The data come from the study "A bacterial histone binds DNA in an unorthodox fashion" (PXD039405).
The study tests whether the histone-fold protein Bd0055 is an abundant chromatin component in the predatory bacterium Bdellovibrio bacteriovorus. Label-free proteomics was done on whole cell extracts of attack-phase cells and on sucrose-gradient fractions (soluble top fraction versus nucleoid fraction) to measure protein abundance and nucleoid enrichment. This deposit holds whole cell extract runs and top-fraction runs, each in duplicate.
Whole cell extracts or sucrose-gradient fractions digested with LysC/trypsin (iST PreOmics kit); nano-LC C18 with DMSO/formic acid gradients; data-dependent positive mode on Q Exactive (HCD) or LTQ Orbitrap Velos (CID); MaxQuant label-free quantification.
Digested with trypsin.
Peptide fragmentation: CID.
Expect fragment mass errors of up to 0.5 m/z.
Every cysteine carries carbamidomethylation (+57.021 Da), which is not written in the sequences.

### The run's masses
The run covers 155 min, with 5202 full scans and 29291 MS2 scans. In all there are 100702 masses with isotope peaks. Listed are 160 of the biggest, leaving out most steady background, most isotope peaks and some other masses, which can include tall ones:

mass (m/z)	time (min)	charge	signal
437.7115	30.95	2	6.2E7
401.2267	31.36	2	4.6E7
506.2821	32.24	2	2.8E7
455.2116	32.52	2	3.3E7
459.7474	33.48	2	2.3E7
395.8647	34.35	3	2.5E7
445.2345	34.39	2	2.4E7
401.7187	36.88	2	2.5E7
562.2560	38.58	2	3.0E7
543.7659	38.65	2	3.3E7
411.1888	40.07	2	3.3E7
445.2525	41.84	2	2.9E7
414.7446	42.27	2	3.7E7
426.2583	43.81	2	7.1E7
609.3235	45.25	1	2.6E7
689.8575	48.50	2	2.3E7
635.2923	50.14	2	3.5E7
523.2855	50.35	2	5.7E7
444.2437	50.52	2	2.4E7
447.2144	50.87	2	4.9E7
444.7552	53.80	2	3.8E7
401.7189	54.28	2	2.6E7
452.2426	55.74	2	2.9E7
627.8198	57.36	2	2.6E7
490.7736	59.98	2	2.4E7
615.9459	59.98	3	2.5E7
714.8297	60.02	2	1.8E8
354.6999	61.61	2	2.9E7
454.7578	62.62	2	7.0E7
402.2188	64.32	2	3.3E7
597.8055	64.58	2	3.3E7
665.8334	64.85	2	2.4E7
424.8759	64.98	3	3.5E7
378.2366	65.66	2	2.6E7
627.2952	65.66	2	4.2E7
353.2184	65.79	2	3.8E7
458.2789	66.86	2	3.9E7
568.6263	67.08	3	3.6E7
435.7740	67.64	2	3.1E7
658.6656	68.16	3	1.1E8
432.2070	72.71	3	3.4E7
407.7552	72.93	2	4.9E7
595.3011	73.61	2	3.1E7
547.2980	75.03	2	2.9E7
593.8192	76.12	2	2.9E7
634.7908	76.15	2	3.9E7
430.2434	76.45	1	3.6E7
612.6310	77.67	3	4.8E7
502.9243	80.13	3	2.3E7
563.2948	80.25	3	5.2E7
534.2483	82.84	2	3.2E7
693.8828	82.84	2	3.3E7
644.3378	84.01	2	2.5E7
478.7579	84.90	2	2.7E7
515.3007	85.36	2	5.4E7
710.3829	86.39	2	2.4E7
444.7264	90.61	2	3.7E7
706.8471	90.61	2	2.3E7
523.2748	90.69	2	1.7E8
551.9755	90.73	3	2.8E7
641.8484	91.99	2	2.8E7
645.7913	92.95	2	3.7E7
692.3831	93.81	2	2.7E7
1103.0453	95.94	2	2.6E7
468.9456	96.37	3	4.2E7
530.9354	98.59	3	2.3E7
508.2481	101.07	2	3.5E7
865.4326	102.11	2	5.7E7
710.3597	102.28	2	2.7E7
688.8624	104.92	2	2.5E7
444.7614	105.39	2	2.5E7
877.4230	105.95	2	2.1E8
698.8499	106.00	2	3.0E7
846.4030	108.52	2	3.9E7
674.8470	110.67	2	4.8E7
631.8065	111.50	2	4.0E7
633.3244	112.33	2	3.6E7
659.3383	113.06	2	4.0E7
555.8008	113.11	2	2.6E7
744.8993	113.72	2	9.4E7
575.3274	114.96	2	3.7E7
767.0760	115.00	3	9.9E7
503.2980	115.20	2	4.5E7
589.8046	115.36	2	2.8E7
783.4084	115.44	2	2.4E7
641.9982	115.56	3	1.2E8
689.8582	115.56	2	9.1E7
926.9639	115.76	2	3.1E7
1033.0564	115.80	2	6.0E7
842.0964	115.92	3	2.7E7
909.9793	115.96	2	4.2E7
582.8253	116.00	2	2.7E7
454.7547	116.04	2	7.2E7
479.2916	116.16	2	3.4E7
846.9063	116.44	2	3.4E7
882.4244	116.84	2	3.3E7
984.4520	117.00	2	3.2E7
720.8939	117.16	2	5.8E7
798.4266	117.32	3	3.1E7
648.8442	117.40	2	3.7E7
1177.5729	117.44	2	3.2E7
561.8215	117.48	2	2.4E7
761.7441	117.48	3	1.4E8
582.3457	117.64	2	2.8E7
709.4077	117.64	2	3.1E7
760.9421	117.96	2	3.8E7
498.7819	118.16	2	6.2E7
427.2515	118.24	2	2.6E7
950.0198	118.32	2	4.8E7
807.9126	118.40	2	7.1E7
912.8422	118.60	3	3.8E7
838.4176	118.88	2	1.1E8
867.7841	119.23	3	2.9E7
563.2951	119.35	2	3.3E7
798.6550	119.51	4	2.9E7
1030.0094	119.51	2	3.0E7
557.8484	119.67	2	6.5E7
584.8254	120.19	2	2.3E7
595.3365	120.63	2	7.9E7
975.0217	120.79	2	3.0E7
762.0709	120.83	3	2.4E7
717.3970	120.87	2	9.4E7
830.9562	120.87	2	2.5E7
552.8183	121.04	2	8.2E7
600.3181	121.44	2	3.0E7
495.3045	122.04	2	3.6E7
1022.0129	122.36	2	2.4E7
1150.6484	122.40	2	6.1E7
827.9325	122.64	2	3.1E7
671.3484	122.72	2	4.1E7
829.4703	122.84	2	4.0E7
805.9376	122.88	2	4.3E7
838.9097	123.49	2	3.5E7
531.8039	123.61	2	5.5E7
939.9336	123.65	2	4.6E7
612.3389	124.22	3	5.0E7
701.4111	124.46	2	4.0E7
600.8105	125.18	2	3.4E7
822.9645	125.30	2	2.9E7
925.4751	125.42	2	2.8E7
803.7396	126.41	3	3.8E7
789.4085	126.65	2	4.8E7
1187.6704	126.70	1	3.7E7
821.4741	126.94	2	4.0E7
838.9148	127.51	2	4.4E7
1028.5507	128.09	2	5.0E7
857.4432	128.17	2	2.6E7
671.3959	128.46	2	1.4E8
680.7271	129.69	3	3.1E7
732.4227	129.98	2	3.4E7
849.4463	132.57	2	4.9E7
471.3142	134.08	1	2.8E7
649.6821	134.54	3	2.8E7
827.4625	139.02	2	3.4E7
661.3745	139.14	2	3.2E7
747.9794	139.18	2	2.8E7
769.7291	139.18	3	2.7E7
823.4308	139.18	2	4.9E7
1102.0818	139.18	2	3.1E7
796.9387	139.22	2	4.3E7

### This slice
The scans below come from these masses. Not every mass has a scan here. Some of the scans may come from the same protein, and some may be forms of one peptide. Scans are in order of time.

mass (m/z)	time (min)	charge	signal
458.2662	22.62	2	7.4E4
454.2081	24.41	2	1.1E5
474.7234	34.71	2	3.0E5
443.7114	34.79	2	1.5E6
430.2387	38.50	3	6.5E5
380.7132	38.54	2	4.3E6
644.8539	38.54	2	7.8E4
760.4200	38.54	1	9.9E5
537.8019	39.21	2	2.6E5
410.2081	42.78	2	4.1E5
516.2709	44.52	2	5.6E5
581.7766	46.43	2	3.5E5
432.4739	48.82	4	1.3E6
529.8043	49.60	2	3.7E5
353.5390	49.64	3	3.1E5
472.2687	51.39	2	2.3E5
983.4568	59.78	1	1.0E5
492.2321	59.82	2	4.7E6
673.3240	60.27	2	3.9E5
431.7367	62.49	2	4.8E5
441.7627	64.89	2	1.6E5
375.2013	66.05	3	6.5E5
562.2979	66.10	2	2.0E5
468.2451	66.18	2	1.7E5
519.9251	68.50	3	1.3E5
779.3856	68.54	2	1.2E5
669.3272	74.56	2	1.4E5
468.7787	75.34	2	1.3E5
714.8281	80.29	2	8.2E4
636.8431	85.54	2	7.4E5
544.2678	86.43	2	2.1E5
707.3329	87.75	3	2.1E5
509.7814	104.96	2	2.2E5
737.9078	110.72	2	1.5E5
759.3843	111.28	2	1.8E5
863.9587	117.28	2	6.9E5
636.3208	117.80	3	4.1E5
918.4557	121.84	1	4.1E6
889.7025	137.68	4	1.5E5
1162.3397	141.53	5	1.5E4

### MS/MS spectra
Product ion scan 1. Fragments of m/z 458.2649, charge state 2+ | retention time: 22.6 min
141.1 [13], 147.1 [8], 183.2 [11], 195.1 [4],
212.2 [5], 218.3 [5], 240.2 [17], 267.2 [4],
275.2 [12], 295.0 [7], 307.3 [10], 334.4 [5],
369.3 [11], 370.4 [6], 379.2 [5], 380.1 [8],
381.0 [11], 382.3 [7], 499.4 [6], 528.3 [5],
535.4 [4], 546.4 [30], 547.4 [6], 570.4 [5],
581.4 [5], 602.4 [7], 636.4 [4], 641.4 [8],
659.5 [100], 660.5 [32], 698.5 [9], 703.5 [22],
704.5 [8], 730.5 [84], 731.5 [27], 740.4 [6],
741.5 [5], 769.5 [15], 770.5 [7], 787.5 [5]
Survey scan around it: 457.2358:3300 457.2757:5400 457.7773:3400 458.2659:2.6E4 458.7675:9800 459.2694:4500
Peak assignments: 546.4: y4+ | 659.5: y5+ | 787.5: y6+ | 499.4: b4+ | 528.3: y4-H2O+ | 641.4: y5-H2O+ | 769.5: y6-H2O+ | 240.2: b2-NH3+ | 547.4: y4+ 13C | 660.5: y5+ 13C
Best hit: QKIEEIR
Match probability: 75%
Lower-ranked matches: KQIEVNGK, probability 15%
The evidence is split between these peptides.

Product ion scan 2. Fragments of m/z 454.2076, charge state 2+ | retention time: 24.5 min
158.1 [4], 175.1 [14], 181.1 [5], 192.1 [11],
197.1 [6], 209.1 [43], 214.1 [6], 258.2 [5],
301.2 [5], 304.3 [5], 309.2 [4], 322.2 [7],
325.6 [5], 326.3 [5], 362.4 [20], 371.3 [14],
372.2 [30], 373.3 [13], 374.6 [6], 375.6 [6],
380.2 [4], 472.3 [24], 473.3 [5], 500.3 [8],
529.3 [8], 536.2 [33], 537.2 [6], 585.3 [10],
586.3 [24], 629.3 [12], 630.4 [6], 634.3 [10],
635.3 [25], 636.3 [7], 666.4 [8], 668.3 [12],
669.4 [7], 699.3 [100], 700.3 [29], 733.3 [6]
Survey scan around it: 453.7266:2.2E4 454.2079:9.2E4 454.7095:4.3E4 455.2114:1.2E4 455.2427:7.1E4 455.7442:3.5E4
Peak assignments: 175.1: y1+ | 536.2: y4+ | 699.3: y5+ | 209.1: b2+ | 372.2: b3+ | 733.3: b6+ | 158.1: y1-NH3+ | 192.1: b2-NH3+ | 181.1: a2+ | 537.2: y4+ 13C | 700.3: y5+ 13C
Best hit: AHYVM[+15.9949]DR
Match probability: 75%
Lower-ranked matches: none

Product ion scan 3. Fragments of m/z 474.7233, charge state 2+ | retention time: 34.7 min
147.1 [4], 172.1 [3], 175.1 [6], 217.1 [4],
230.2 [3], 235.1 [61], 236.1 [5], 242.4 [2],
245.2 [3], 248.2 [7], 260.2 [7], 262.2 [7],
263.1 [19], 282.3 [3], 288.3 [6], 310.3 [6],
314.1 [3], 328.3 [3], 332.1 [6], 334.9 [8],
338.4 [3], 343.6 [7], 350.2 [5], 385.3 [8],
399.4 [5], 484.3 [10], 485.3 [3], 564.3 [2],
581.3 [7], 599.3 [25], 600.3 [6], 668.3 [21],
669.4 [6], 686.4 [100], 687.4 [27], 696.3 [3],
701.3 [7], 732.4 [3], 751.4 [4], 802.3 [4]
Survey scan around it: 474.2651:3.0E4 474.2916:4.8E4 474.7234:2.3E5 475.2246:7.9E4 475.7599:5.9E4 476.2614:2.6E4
Peak assignments: 147.1: y1+ | 248.2: y2+ | 385.3: y3+ | 484.3: y4+ | 599.3: y5+ | 686.4: y6+ | 263.1: b2+ | 350.2: b3+ | 564.3: b5+ | 701.3: b6+ | 802.3: b7+ | 230.2: y2-H2O+ | 581.3: y5-H2O+ | 668.3: y6-H2O+ | 334.9: y6-H2O++ | 245.2: b2-H2O+ | 332.1: b3-H2O+ | 235.1: a2+ | 485.3: y4+ 13C | 600.3: y5+ 13C | 687.4: y6+ 13C
Best hit: DFSDVHTK
Match probability: 99%
Lower-ranked matches: none

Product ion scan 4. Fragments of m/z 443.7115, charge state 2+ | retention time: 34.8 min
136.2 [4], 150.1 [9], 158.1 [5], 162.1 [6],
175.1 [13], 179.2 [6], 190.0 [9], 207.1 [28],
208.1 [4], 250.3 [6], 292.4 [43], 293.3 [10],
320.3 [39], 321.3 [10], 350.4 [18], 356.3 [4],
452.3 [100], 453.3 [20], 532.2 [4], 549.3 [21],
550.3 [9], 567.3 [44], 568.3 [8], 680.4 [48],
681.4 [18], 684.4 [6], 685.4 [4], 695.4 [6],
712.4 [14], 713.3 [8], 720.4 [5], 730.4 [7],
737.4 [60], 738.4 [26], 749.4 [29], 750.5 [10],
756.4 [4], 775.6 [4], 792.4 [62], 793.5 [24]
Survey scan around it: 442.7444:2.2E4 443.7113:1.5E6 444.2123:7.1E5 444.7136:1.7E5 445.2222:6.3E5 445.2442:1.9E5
Peak assignments: none made
Best hit: unidentified

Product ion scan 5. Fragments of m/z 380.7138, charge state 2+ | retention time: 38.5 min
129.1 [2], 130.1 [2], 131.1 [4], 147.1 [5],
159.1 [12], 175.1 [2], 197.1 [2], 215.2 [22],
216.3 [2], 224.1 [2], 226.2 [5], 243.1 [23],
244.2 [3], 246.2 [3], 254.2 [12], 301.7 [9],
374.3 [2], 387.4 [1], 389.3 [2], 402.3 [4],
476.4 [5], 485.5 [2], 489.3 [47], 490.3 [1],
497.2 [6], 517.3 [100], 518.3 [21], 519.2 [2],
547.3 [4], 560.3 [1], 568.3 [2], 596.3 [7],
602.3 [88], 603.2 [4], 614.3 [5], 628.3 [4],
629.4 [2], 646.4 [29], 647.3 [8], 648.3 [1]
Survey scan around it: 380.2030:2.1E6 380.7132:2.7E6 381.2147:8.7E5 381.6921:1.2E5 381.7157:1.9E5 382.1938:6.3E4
Peak assignments: 147.1: y1+ | 246.2: y2+ | 374.3: y4+ | 489.3: y5+ | 602.3: y6+ | 301.7: y6++ | 159.1: b2+ | 614.3: b7+ | 129.1: y1-H2O+ | 254.2: b3-H2O+ | 497.2: b6-H2O+ | 596.3: b7-H2O+ | 131.1: a2+ | 490.3: y5+ 13C | 603.2: y6+ 13C
Best hit: GTLDGAVK
Match probability: 99%
Lower-ranked matches: none

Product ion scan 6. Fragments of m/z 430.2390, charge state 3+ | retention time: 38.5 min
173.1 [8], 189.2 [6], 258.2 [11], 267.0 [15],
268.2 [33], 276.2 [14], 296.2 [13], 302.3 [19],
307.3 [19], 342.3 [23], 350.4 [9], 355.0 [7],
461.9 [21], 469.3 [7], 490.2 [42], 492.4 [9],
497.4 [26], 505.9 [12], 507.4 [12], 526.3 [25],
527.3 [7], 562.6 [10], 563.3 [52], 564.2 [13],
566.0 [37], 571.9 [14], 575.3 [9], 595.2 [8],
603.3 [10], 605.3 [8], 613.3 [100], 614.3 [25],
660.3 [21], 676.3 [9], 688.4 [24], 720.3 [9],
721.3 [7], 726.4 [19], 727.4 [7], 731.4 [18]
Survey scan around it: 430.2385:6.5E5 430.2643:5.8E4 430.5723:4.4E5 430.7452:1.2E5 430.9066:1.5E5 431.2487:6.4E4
Peak assignments: 276.2: y2+ | 526.3: y4+ | 613.3: y5+ | 307.3: y5++ | 726.4: y6+ | 461.9: y8++ | 497.4: y9++ | 566.0: y10++ | 296.2: b3+ | 563.3: b6+ | 676.3: b7+ | 507.4: b10++ | 571.9: b11++ | 258.2: y2-H2O+ | 595.2: y5-H2O+ | 268.2: a3+ | 527.3: y4+ 13C | 564.2: b6+ 13C | 614.3: y5+ 13C | 727.4: y6+ 13C
Best hit: ASHAPVLSIHEK
Match probability: 99%
Lower-ranked matches: none

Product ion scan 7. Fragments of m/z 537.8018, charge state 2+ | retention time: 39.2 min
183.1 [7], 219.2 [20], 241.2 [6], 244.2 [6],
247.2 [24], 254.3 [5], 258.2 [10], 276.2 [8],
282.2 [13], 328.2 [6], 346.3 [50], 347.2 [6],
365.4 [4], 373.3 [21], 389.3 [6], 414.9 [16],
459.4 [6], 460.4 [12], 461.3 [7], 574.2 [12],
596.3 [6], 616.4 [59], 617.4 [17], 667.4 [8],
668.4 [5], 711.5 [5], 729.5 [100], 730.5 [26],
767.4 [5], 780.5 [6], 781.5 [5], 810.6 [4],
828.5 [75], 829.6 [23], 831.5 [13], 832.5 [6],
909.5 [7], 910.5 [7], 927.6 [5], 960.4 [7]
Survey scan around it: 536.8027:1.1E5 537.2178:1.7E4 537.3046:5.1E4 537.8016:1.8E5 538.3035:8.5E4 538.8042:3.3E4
Peak assignments: 244.2: y2+ | 616.4: y5+ | 729.5: y6+ | 365.4: y6++ | 828.5: y7+ | 414.9: y7++ | 927.6: y8+ | 247.2: b2+ | 346.3: b3+ | 459.4: b4+ | 574.2: b5+ | 831.5: b7+ | 711.5: y6-H2O+ | 810.6: y7-H2O+ | 909.5: y8-H2O+ | 328.2: b3-H2O+ | 219.2: a2+ | 617.4: y5+ 13C | 730.5: y6+ 13C | 829.6: y7+ 13C | 832.5: b7+ 13C
Best hit: M[+15.9949]VVIDTRPK
Match probability: 99%
Lower-ranked matches: none

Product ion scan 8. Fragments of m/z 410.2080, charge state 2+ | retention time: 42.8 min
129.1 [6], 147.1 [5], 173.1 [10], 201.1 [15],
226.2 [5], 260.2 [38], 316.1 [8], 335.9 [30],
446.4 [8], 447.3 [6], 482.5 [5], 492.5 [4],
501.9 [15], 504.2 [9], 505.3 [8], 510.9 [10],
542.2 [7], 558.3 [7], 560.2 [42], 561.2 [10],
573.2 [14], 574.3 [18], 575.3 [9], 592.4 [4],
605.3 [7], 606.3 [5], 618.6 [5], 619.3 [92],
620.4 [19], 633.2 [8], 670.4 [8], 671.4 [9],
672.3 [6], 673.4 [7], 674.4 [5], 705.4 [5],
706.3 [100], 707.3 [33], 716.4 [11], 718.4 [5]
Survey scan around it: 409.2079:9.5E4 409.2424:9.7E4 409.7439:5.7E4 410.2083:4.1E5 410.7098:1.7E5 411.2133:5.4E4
Peak assignments: 147.1: y1+ | 260.2: y2+ | 504.2: y4+ | 619.3: y5+ | 706.3: y6+ | 201.1: b2+ | 316.1: b3+ | 560.2: b5+ | 673.4: b6+ | 129.1: y1-H2O+ | 542.2: b5-H2O+ | 173.1: a2+ | 561.2: b5+ 13C | 620.4: y5+ 13C | 707.3: y6+ 13C
Best hit: ISDEDLK
Match probability: 99%
Lower-ranked matches: none

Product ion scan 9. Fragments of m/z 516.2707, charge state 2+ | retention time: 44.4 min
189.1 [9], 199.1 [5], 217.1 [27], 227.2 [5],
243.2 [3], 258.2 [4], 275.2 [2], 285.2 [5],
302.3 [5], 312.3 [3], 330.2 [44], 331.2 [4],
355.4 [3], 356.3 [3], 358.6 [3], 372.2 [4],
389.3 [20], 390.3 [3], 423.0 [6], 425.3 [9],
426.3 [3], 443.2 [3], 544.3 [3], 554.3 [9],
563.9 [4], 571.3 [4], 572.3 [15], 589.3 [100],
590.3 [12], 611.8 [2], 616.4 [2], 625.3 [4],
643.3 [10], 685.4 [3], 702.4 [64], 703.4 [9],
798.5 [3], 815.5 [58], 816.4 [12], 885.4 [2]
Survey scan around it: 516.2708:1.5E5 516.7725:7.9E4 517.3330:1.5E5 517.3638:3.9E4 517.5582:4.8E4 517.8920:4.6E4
Peak assignments: 275.2: y2+ | 389.3: y3+ | 589.3: y5+ | 702.4: y6+ | 815.5: y7+ | 217.1: b2+ | 330.2: b3+ | 572.3: b5+ | 643.3: b6+ | 885.4: b8+ | 258.2: y2-NH3+ | 372.2: y3-NH3+ | 571.3: y5-H2O+ | 685.4: y6-NH3+ | 798.5: y7-NH3+ | 199.1: b2-H2O+ | 312.3: b3-H2O+ | 425.3: b4-H2O+ | 554.3: b5-H2O+ | 625.3: b6-H2O+ | 189.1: a2+ | 302.3: a3+ | 544.3: a5+ | 390.3: y3+ 13C | 426.3: b4-H2O+ 13C | 590.3: y5+ 13C | 703.4: y6+ 13C | 816.4: y7+ 13C
Best hit: SELLEANQK
Match probability: 99%
Lower-ranked matches: none

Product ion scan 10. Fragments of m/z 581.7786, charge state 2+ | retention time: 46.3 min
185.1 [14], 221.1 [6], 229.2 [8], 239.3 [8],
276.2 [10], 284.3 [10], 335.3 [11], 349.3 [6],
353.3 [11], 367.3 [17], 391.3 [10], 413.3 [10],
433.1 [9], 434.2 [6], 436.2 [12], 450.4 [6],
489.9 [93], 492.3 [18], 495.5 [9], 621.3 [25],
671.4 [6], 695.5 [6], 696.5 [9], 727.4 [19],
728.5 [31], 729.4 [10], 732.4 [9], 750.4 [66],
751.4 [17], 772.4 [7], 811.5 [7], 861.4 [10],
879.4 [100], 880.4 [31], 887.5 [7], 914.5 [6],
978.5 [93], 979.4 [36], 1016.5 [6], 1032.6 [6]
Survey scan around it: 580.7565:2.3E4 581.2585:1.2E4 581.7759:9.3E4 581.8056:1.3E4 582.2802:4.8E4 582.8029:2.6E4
Peak assignments: 276.2: y2+ | 391.3: y3+ | 492.3: y4+ | 621.3: y5+ | 750.4: y6+ | 879.4: y7+ | 978.5: y8+ | 489.9: y8++ | 185.1: b2+ | 284.3: b3+ | 413.3: b4+ | 671.4: b6+ | 772.4: b7+ | 887.5: b8+ | 1016.5: b9+ | 732.4: y6-H2O+ | 861.4: y7-H2O+ | 751.4: y6+ 13C | 880.4: y7+ 13C | 979.4: y8+ 13C
Best hit: ALVEEETDEK
Match probability: 99%
Lower-ranked matches: none

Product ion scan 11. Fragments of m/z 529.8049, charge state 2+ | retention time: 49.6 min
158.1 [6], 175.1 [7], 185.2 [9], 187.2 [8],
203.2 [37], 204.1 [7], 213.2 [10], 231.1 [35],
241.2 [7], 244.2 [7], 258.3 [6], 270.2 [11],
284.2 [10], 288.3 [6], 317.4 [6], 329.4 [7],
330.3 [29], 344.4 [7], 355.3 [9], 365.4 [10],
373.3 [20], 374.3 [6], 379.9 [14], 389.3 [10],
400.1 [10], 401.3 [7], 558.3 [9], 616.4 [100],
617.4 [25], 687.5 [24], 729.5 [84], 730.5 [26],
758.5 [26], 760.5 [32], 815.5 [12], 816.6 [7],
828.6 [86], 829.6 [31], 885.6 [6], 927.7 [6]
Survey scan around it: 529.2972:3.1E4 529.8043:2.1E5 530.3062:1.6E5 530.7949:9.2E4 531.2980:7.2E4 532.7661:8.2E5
Relative to scan 7, the neutral mass is about 15.99 Da lighter. The peaks in common include that scan's y2+, y5+, y6+, y6++, y7+ and y8+. Moved by the same mass: that scan's b2+ to 231.1, b3+ to 330.3, b5+ to 558.3, b7+ to 815.5.
Peak assignments: 244.2: y2+ | 616.4: y5+ | 729.5: y6+ | 365.4: y6++ | 828.6: y7+ | 927.7: y8+ | 231.1: b2+ | 330.3: b3+ | 558.3: b5+ | 815.5: b7+ | 213.2: b2-H2O+ | 203.2: a2+ | 617.4: y5+ 13C | 730.5: y6+ 13C | 816.6: b7+ 13C | 829.6: y7+ 13C
Best hit: MVVIDTRPK
Match probability: 99%
Lower-ranked matches: none

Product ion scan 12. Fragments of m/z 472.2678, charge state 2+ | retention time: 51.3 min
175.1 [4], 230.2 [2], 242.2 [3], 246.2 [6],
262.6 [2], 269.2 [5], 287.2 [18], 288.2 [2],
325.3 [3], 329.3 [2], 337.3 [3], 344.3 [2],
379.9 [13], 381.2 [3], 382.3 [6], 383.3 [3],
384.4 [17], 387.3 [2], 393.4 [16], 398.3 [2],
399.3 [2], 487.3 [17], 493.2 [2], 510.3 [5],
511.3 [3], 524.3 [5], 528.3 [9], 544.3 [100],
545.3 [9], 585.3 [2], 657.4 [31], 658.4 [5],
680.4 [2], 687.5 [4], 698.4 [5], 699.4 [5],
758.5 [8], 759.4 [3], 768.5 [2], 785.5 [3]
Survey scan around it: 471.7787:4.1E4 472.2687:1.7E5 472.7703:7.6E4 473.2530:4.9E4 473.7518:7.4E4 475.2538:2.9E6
Peak assignments: 175.1: y1+ | 246.2: y2+ | 487.3: y5+ | 544.3: y6+ | 657.4: y7+ | 329.3: y7++ | 785.5: y8+ | 393.4: y8++ | 287.2: b3+ | 528.3: b6+ | 585.3: b7+ | 698.4: b8+ | 398.3: y4-H2O+ | 399.3: y4-NH3+ | 768.5: y8-NH3+ | 269.2: b3-H2O+ | 382.3: b4-H2O+ | 510.3: b6-H2O+ | 680.4: b8-H2O+ | 545.3: y6+ 13C | 658.4: y7+ 13C
Best hit: ASQLGAGLAR
Match probability: 99%
Lower-ranked matches: none

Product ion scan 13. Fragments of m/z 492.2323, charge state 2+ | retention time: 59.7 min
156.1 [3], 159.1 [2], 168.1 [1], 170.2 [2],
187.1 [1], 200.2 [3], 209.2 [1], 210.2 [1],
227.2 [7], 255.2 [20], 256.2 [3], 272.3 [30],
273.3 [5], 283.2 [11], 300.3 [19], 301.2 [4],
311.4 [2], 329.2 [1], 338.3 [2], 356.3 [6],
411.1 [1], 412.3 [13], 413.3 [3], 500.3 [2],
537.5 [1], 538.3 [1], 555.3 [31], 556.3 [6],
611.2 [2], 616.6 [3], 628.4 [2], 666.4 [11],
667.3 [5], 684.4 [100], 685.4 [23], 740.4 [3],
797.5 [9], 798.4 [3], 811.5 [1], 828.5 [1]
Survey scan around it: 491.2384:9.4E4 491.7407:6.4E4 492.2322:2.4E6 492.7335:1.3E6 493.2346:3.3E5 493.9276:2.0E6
Peak assignments: 156.1: y1+ | 227.2: y2+ | 356.3: y3+ | 555.3: y5+ | 684.4: y6+ | 797.5: y7+ | 300.3: b2+ | 500.3: b4+ | 628.4: b5+ | 828.5: b7+ | 338.3: y3-H2O+ | 666.4: y6-H2O+ | 283.2: b2-NH3+ | 412.3: b3-NH3+ | 740.4: b6-NH3+ | 272.3: a2+ | 413.3: b3-NH3+ 13C | 556.3: y5+ 13C | 685.4: y6+ 13C | 798.4: y7+ 13C
Best hit: WLEAQEAH
Match probability: 99%
Lower-ranked matches: none

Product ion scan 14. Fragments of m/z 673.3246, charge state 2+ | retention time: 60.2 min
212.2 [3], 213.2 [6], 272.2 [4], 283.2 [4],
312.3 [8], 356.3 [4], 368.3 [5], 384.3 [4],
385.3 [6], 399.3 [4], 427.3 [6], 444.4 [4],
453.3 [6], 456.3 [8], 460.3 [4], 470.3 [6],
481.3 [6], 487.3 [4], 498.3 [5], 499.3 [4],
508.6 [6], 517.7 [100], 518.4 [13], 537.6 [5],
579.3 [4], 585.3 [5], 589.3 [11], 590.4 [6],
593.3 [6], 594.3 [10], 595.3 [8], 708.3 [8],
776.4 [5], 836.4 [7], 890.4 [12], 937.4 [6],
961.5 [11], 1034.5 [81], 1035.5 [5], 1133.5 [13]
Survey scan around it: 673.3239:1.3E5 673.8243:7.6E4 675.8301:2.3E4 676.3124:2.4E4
Peak assignments: none made
Best hit: no confident match

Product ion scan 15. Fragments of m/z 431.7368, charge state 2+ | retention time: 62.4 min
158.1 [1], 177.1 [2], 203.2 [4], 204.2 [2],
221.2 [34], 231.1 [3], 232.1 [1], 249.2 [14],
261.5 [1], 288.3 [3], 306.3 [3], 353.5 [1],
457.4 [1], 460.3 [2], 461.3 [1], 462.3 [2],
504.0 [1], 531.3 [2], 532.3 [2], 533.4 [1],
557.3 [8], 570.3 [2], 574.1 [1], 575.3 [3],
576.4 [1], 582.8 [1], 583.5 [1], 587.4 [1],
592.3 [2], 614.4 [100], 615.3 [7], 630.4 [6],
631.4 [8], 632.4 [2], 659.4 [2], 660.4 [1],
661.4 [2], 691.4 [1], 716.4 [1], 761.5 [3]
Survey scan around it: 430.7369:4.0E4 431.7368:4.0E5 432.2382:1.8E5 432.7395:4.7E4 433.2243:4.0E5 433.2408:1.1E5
Peak assignments: 460.3: y4+ | 557.3: y5+ | 614.4: y6+ | 761.5: y7+ | 249.2: b2+ | 306.3: b3+ | 532.3: b5+ | 231.1: b2-H2O+ | 288.3: b3-H2O+ | 221.2: a2+ | 615.3: y6+ 13C
Best hit: TFGPEIAK
Match probability: 99%
Lower-ranked matches: none

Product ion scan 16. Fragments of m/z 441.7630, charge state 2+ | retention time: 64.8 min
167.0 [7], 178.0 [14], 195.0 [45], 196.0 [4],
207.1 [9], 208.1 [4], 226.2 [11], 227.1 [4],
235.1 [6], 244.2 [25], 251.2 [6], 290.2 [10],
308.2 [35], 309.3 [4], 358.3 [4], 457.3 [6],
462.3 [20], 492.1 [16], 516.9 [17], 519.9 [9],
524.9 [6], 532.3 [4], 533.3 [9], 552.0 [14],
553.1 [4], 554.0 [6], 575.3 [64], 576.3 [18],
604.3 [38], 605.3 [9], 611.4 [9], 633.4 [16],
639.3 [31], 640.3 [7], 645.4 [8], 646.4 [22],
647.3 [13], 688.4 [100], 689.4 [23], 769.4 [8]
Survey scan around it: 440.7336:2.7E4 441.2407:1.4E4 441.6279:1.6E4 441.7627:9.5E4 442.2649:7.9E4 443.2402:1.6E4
Peak assignments: 244.2: y2+ | 462.3: y4+ | 575.3: y5+ | 688.4: y6+ | 195.0: b2+ | 308.2: b3+ | 492.1: b5+ | 639.3: b6+ | 226.2: y2-H2O+ | 290.2: b3-H2O+ | 167.0: a2+ | 576.3: y5+ 13C | 640.3: b6+ 13C | 689.4: y6+ 13C
Best hit: GHLLAFPK
Match probability: 99%
Lower-ranked matches: none

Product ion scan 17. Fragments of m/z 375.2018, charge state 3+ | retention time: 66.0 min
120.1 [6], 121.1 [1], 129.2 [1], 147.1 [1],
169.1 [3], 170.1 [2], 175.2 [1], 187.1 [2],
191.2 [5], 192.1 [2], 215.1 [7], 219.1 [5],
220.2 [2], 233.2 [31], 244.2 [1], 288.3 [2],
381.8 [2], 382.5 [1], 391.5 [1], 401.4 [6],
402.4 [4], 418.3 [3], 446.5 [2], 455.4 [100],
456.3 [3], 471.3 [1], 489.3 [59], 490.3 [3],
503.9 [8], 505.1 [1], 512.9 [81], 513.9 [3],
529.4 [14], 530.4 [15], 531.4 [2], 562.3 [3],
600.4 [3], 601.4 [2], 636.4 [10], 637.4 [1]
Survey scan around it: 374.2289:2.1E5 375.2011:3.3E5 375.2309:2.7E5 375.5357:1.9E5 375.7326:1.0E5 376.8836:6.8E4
Peak assignments: 455.4: y7++ | 512.9: y8++ | 215.1: b2+ | 489.3: b8++ | 530.4: y4-NH3+ | 187.1: a2+ | 120.1: imm(F) | 531.4: y4-NH3+ 13C
Best hit: VDFSQRPFK
Match probability: 99%
Lower-ranked matches: none

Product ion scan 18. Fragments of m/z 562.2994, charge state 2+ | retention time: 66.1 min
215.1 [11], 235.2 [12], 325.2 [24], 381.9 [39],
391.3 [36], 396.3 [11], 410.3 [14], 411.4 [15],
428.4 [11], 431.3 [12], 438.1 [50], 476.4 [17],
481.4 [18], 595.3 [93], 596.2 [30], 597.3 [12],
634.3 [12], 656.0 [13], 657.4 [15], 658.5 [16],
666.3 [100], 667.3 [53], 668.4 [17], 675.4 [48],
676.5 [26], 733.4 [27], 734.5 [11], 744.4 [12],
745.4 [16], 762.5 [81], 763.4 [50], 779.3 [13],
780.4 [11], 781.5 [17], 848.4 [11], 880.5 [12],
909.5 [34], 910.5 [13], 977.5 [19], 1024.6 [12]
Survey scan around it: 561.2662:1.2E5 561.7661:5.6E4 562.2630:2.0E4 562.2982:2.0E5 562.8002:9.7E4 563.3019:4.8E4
Peak assignments: 391.3: y3+ | 675.4: y5+ | 762.5: y6+ | 381.9: y6++ | 909.5: y7+ | 1024.6: y8+ | 215.1: b2+ | 733.4: b6+ | 977.5: b8+ | 657.4: y5-H2O+ | 744.4: y6-H2O+ | 745.4: y6-NH3+ | 676.5: y5+ 13C | 734.5: b6+ 13C | 763.4: y6+ 13C | 910.5: y7+ 13C
Best hit: VDFSQRPFK
Match probability: 99%
Lower-ranked matches: none

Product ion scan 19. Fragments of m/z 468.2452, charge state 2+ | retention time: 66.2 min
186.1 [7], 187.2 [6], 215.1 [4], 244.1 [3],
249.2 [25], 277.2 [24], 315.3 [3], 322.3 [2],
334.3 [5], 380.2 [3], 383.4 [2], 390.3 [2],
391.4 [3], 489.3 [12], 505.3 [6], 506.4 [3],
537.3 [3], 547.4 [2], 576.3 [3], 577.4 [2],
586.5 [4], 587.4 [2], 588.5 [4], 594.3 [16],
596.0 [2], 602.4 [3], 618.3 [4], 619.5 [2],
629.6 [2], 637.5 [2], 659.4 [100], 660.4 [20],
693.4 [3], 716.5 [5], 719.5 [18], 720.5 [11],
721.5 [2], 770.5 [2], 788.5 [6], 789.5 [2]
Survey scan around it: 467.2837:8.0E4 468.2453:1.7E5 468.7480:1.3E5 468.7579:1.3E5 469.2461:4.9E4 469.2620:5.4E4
Peak assignments: 489.3: y4+ | 602.4: y5+ | 659.4: y6+ | 788.5: y7+ | 277.2: b2+ | 334.3: b3+ | 576.3: b5+ | 770.5: y7-H2O+ | 249.2: a2+ | 660.4: y6+ 13C
Best hit: FEGIENVK
Match probability: 99%
Lower-ranked matches: none

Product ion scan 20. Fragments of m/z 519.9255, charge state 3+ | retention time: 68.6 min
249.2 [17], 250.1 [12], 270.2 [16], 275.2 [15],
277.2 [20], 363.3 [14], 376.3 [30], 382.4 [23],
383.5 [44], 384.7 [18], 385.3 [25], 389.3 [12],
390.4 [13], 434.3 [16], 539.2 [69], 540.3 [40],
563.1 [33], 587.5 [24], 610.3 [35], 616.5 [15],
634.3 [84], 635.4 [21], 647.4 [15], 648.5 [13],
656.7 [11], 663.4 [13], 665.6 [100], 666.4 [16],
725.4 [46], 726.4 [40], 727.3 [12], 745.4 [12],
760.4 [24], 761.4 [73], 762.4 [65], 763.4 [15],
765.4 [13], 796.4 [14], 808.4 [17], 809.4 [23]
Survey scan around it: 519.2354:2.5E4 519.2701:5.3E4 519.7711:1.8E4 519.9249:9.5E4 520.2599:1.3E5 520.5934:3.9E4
Peak assignments: 363.3: y3+ | 434.3: y4+ | 634.3: y6+ | 539.2: y9++ | 587.5: y10++ | 665.6: y11++ | 385.3: b3+ | 610.3: b5+ | 796.4: b6+ | 563.1: b9++ | 745.4: y7-NH3+ | 635.4: y6+ 13C
Best hit: DLRPQWQAEASEK
Match probability: 99%
Lower-ranked matches: none

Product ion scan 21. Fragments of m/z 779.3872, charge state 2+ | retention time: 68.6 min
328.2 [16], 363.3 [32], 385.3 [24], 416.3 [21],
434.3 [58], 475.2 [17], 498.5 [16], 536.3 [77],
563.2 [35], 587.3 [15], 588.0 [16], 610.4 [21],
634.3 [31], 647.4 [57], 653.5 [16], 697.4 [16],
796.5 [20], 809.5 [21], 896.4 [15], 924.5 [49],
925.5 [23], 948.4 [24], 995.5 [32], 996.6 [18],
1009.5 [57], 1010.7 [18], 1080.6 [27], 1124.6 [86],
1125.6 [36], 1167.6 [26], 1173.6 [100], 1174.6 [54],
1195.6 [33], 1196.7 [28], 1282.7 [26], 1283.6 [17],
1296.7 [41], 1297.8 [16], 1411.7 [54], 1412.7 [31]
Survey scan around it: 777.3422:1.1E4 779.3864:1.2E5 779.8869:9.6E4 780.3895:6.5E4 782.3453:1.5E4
The same neutral mass as scan 20, in a different charge state and at about the same time. The peaks in common include that scan's b3+, b5+, b6+, y3+, y4+, y6+ and y10++.
Peak assignments: 363.3: y3+ | 434.3: y4+ | 634.3: y6+ | 948.4: y8+ | 1173.6: y10+ | 587.3: y10++ | 385.3: b3+ | 610.4: b5+ | 796.5: b6+ | 924.5: b7+ | 995.5: b8+ | 498.5: b8++ | 1124.6: b9+ | 1195.6: b10+ | 1282.7: b11+ | 1411.7: b12+ | 416.3: y4-H2O+ | 1167.6: a10+ | 563.2: y5+ or b9++ | 925.5: b7+ 13C | 996.6: b8+ 13C | 1125.6: b9+ 13C | 1174.6: y10+ 13C | 1196.7: b10+ 13C | 1283.6: b11+ 13C | 1412.7: b12+ 13C
Best hit: DLRPQWQAEASEK
Match probability: 99%
Lower-ranked matches: none

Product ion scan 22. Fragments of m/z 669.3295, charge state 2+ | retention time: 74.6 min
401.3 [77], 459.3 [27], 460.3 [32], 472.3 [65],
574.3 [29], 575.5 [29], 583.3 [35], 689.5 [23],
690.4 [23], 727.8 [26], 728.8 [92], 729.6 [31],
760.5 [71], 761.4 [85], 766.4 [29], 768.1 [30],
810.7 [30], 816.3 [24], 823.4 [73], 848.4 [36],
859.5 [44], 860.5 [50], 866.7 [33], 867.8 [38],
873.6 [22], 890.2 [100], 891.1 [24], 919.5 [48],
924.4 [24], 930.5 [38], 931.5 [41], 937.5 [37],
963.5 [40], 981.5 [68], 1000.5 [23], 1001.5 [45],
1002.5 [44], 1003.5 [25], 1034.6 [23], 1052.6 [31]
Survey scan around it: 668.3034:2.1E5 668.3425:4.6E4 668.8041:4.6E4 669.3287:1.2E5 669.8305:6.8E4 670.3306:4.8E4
Peak assignments: 401.3: y3+ | 472.3: y4+ | 766.4: y6+ | 823.4: y7+ | 924.4: y8+ | 981.5: y9+ | 1052.6: y10+ | 583.3: y11++ | 937.5: b10+ | 1034.6: b11+ | 574.3: y11-H2O++ | 848.4: b9-H2O+ | 919.5: b10-H2O+
Best hit: ATIAGTGMYAPER
Match probability: 99%
Lower-ranked matches: none

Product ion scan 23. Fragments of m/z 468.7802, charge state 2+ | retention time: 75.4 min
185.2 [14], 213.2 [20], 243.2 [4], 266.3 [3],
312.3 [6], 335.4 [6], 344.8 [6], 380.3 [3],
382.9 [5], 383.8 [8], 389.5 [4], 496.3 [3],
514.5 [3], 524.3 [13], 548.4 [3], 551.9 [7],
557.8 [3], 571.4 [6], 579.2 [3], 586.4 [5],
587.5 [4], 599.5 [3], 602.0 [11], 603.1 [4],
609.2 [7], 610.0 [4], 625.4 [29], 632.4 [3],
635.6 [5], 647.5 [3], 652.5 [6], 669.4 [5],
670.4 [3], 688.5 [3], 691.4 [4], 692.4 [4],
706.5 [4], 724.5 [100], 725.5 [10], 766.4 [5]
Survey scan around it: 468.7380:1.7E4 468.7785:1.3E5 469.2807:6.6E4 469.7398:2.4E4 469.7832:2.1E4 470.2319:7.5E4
Peak assignments: 524.3: y4+ | 625.4: y5+ | 724.5: y6+ | 213.2: b2+ | 312.3: b3+ | 514.5: b5+ | 706.5: y6-H2O+ | 496.3: b5-H2O+ | 185.2: a2+ | 725.5: y6+ 13C
Best hit: IVVTTFTR
Match probability: 98%
Lower-ranked matches: none

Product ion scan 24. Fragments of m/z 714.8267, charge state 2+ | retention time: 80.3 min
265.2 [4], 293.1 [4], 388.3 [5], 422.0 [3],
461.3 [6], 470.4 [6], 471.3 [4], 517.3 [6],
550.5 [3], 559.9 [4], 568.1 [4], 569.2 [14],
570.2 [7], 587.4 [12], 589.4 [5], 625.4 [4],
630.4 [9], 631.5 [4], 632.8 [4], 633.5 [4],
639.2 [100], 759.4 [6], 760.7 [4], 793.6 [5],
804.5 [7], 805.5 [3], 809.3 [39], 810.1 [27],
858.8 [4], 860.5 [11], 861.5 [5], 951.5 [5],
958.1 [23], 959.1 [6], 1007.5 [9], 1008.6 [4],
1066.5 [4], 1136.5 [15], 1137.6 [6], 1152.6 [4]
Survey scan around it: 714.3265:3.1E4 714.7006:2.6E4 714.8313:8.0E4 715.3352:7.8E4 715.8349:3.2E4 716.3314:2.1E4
Peak assignments: 388.3: y4+ | 517.3: y5+ | 630.4: y6+ | 759.4: y7+ | 860.5: y8+ | 1007.5: y9+ | 1136.5: y10+ | 633.5: y11++ | 293.1: b2+ | 569.2: b4+ | 265.2: a2+ | 570.2: b4+ 13C | 631.5: y6+ 13C | 861.5: y8+ 13C | 1008.6: y9+ 13C | 1137.6: y10+ 13C
Best hit: YEEM[+15.9949]TELEAAVK
Match probability: 90%
Lower-ranked matches: none

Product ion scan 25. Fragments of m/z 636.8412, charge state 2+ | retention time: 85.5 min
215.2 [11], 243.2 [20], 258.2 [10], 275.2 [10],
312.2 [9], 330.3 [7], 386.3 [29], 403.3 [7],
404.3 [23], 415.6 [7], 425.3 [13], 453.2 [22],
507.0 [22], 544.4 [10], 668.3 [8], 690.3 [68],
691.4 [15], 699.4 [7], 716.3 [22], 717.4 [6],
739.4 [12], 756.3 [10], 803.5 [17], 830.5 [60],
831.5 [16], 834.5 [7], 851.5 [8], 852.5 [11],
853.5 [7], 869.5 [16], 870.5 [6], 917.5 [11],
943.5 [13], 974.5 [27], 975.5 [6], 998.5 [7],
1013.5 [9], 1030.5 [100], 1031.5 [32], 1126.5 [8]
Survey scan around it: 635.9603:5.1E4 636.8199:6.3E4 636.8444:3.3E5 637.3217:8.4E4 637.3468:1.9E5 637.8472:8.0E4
Peak assignments: 275.2: y2+ | 404.3: y3+ | 716.3: y6+ | 830.5: y7+ | 415.6: y7++ | 943.5: y8+ | 1030.5: y9+ | 243.2: b2+ | 330.3: b3+ | 756.3: b7+ | 869.5: b8+ | 998.5: b9+ | 1126.5: b10+ | 258.2: y2-NH3+ | 386.3: y3-H2O+ | 699.4: y6-NH3+ | 1013.5: y9-NH3+ | 507.0: y9-H2O++ | 312.2: b3-H2O+ | 425.3: b4-H2O+ | 668.3: b6-NH3+ | 739.4: b7-NH3+ | 851.5: b8-H2O+ | 852.5: b8-NH3+ | 215.2: a2+ | 717.4: y6+ 13C | 831.5: y7+ 13C | 853.5: b8-NH3+ 13C | 870.5: b8+ 13C | 1031.5: y9+ 13C
Best hit: LESLNQALEQK
Match probability: 99%
Lower-ranked matches: none

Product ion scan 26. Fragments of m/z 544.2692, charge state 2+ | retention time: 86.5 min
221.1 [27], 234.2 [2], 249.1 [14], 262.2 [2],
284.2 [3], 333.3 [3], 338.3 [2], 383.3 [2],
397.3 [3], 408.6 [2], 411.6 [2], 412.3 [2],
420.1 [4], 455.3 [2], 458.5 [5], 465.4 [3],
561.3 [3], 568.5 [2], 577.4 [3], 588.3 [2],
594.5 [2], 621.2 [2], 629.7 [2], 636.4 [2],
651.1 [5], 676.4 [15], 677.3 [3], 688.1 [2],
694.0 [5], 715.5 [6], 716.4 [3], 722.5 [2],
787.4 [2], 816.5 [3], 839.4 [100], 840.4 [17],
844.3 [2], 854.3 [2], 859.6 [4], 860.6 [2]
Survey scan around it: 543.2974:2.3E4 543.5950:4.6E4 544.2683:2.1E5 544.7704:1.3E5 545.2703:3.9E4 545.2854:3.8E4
Peak assignments: 234.2: y2+ | 333.3: y3+ | 561.3: y5+ | 676.4: y6+ | 839.4: y7+ | 249.1: b2+ | 412.3: b3+ | 854.3: b7+ | 221.1: a2+ | 677.3: y6+ 13C | 840.4: y7+ 13C
Best hit: TFYDEVVSK
Match probability: 98%
Lower-ranked matches: none

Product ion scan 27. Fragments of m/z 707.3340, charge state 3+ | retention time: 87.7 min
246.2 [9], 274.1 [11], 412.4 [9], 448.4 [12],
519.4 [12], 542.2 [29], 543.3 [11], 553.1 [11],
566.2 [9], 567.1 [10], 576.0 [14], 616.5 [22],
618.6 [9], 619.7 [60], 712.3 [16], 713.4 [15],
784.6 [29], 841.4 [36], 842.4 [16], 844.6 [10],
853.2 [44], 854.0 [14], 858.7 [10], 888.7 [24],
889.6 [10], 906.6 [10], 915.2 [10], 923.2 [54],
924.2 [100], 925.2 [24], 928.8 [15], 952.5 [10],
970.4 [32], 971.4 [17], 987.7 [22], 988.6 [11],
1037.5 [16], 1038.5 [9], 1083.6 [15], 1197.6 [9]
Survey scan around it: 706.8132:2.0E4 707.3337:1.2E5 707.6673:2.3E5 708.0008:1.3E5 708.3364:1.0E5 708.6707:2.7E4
Peak assignments: 542.2: y4+ | 712.3: y6+ | 841.4: y7+ | 970.4: y8+ | 1083.6: y9+ | 1197.6: y10+ | 784.6: y13++ | 853.2: y14++ | 888.7: y15++ | 924.2: y16++ | 616.5: y16+++ | 274.1: b2+ | 553.1: b5+ | 1037.5: b9+ | 519.4: b9++ | 576.0: b10++ | 858.7: b15++ | 987.7: b17++ | 246.2: a2+ | 923.2: b16++ or b8+ | 543.3: y4+ 13C | 842.4: y7+ 13C | 971.4: y8+ 13C | 1038.5: b9+ 13C
Best hit: SWAAHCPLNLEEGLHEEK
Match probability: 99%
Lower-ranked matches: none

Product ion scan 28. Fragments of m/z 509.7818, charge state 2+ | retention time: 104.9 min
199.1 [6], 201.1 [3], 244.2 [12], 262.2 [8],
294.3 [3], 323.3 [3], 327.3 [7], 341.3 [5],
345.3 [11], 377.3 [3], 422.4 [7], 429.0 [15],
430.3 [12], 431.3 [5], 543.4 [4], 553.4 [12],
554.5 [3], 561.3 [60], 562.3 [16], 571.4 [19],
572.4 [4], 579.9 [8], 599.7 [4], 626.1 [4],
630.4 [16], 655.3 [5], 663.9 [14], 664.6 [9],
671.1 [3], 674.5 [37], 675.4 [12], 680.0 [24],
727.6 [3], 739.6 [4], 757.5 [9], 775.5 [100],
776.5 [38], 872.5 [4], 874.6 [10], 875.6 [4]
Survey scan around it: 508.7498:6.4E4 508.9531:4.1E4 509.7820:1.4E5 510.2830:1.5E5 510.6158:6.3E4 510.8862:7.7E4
Peak assignments: 262.2: y2+ | 561.3: y4+ | 674.5: y5+ | 775.5: y6+ | 874.6: y7+ | 244.2: b3+ | 345.3: b4+ | 571.4: b6+ | 757.5: b7+ | 872.5: b8+ | 429.0: y7-H2O++ | 327.3: b4-H2O+ | 553.4: b6-H2O+ | 739.6: b7-H2O+ | 430.3: a5+ or y3-H2O+ | 554.5: b6-H2O+ 13C | 562.3: y4+ 13C | 572.4: b6+ 13C | 675.4: y5+ 13C | 776.5: y6+ 13C | 875.6: y7+ 13C
Best hit: SGVTLLWDK
Match probability: 99%
Lower-ranked matches: none

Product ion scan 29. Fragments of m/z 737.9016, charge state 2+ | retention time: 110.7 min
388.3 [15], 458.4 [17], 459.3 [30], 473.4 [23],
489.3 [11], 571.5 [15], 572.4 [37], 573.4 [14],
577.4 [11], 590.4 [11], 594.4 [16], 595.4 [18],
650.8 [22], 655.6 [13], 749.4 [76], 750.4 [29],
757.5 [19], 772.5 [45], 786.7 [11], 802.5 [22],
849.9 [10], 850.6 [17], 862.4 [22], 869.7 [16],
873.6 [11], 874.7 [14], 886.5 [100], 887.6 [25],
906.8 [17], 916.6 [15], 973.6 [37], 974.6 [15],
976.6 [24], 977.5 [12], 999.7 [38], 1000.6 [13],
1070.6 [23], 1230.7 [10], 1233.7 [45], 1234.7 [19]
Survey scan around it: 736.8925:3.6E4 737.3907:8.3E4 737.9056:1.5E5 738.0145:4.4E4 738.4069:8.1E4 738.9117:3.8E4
Peak assignments: 473.4: y4+ | 572.4: y5+ | 772.5: y7+ | 886.5: y8+ | 999.7: y9+ | 1070.6: y10+ | 1233.7: y11+ | 388.3: b3-NH3+ | 458.4: b4-H2O+ | 459.3: b4-NH3+ | 571.5: b5-H2O+ | 757.5: b7-NH3+ | 573.4: y5+ 13C | 887.6: y8+ 13C | 1000.6: y9+ 13C | 1234.7: y11+ 13C
Best hit: QIYALNAEVNALR
Match probability: 99%
Lower-ranked matches: none

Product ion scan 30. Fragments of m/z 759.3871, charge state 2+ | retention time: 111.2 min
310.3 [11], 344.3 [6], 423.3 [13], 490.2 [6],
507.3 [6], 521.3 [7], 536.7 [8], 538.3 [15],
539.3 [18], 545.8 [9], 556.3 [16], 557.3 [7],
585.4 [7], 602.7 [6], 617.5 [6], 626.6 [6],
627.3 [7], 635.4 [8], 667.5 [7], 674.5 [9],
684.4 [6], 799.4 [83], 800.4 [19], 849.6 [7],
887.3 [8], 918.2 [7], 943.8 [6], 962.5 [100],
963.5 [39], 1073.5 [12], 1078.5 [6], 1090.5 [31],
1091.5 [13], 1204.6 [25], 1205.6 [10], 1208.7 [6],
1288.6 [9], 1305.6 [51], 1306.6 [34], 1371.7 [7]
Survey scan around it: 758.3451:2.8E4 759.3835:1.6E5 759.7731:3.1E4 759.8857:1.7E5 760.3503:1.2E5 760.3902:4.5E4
Peak assignments: 310.3: y2+ | 423.3: y3+ | 799.4: y6+ | 962.5: y7+ | 1090.5: y8+ | 545.8: y8++ | 1204.6: y9+ | 602.7: y9++ | 1305.6: y10+ | 556.3: b5+ | 1208.7: b10+ | 1371.7: b11+ | 521.3: y4-NH3+ | 635.4: y5-NH3+ | 1073.5: y8-NH3+ | 1288.6: y10-NH3+ | 539.3: b5-NH3+ | 1078.5: b9-NH3+ | 538.3: y4+ or b5-H2O+ | 557.3: b5+ 13C | 800.4: y6+ 13C | 963.5: y7+ 13C | 1091.5: y8+ 13C | 1205.6: y9+ 13C | 1306.6: y10+ 13C
Best hit: VITNQYFNDLYK
Match probability: 99%
Lower-ranked matches: none

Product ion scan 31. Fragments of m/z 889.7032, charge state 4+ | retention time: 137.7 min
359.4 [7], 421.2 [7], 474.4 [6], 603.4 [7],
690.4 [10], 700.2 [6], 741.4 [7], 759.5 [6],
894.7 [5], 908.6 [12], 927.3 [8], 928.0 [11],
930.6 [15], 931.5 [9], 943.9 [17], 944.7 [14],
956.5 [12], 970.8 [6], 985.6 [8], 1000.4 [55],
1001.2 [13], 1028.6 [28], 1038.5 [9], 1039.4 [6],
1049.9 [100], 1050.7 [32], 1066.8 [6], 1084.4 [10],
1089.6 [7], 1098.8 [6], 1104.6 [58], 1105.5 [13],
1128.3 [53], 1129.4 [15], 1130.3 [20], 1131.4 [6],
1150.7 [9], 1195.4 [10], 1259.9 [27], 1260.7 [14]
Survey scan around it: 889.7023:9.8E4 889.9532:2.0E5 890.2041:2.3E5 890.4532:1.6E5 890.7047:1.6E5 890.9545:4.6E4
Peak assignments: none made
Best hit: no peptide assigned

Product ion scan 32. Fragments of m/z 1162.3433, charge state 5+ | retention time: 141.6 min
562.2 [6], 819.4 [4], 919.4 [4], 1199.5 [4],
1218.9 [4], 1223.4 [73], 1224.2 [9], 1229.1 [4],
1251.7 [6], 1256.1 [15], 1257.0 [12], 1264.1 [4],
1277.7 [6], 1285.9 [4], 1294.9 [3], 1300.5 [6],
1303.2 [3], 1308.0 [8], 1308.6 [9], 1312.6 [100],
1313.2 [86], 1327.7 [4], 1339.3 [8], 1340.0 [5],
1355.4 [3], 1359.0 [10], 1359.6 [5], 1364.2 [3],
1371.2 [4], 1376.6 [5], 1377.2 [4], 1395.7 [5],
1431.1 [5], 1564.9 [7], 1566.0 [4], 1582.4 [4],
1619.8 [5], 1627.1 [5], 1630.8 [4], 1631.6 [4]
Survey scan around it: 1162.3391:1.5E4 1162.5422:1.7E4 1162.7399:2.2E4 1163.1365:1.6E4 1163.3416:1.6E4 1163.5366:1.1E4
Peak assignments: none made
Best hit: no confident match

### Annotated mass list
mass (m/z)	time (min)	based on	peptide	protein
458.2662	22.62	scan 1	QKIEEIR (uncertain)	-
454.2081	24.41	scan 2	AHYVM[+15.9949]DR (uncertain)	fabH, if the peptide is right
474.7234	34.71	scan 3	DFSDVHTK	Hypothetical metallo hydrolase (Q6MJC3)
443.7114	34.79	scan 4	no label	-
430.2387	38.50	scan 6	ASHAPVLSIHEK	DNA 3'-5' helicase (Q6MIL6)
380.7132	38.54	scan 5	GTLDGAVK	trxB
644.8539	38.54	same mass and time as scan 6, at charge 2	ASHAPVLSIHEK	DNA 3'-5' helicase (Q6MIL6)
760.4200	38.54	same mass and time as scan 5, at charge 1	GTLDGAVK	trxB
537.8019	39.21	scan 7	M[+15.9949]VVIDTRPK	def
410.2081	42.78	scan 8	ISDEDLK	DNA 3'-5' helicase (Q6MIL6)
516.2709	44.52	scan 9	SELLEANQK	histidine kinase (Q6MH15)
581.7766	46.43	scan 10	ALVEEETDEK	DNA 3'-5' helicase (Q6MIL6)
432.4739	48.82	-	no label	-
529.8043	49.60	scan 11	MVVIDTRPK	def
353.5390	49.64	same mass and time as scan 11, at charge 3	MVVIDTRPK	def
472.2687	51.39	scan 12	ASQLGAGLAR	DNA 3'-5' helicase (Q6MIL6)
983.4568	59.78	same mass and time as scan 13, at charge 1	WLEAQEAH	trxB
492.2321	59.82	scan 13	WLEAQEAH	trxB
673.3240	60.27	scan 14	no label	-
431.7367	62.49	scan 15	TFGPEIAK	def
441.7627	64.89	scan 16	GHLLAFPK	fabH
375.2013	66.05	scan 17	VDFSQRPFK	trxB
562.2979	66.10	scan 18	VDFSQRPFK	trxB
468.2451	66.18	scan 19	FEGIENVK	Hypothetical metallo hydrolase (Q6MJC3)
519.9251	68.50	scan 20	DLRPQWQAEASEK	DNA 3'-5' helicase (Q6MIL6)
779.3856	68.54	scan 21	DLRPQWQAEASEK	DNA 3'-5' helicase (Q6MIL6)
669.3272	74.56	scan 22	ATIAGTGMYAPER	fabH
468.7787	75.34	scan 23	IVVTTFTR	DNA 3'-5' helicase (Q6MIL6)
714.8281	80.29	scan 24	YEEM[+15.9949]TELEAAVK	def
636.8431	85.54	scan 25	LESLNQALEQK	histidine kinase (Q6MH15)
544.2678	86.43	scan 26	TFYDEVVSK	Uncharacterized protein (Q6MQ49)
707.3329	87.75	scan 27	SWAAHCPLNLEEGLHEEK	DNA 3'-5' helicase (Q6MIL6)
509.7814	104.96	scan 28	SGVTLLWDK	DNA 3'-5' helicase (Q6MIL6)
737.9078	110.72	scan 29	QIYALNAEVNALR	Uncharacterized protein (Q6MQ49)
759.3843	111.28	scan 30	VITNQYFNDLYK	fabH
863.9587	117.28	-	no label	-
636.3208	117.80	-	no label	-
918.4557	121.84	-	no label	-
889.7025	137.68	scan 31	no label	-
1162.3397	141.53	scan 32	no label	-

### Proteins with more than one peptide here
- Scans 3 and 19: 2 peptides of Hypothetical metallo hydrolase (Bd2858, Q6MJC3). These scans cover residues 192-199 and 258-265 of its 358 residues.
- Scans 5, 13, 17 and 18: 3 peptides of Thioredoxin reductase (trxB, Q6MQT7). These scans cover residues 89-97, 223-230 and 307-314 of its 314 residues.
- Scans 6, 8, 10, 12, 20, 21, 23, 27 and 28: 8 peptides of DNA 3'-5' helicase (Bd3139, Q6MIL6). These scans cover residues 22-29, 43-52, 687-698, 748-756, 762-779, 804-816, 841-850 and 875-881 of its 1007 residues.
- Scans 7, 11, 15 and 24: 3 peptides of Peptide deformylase (def, Q6MJL6). These scans cover residues 22-29, 57-65 and 74-85 of its 201 residues.
- Scans 9 and 25: 2 peptides of histidine kinase (Bd3750, Q6MH15). These scans cover residues 228-247 of its 515 residues.
- Scans 16, 22 and 30: 3 peptides of 3-oxoacyl-(Acyl-carrier-protein) synthase III (fabH, Q6MR21). These scans cover residues 8-32 and 217-224 of its 336 residues. Scan 2 may belong here too.
- Scans 26 and 29: 2 peptides of Uncharacterized protein (Bd0635, Q6MQ49). These scans cover residues 110-122 and 196-204 of its 223 residues.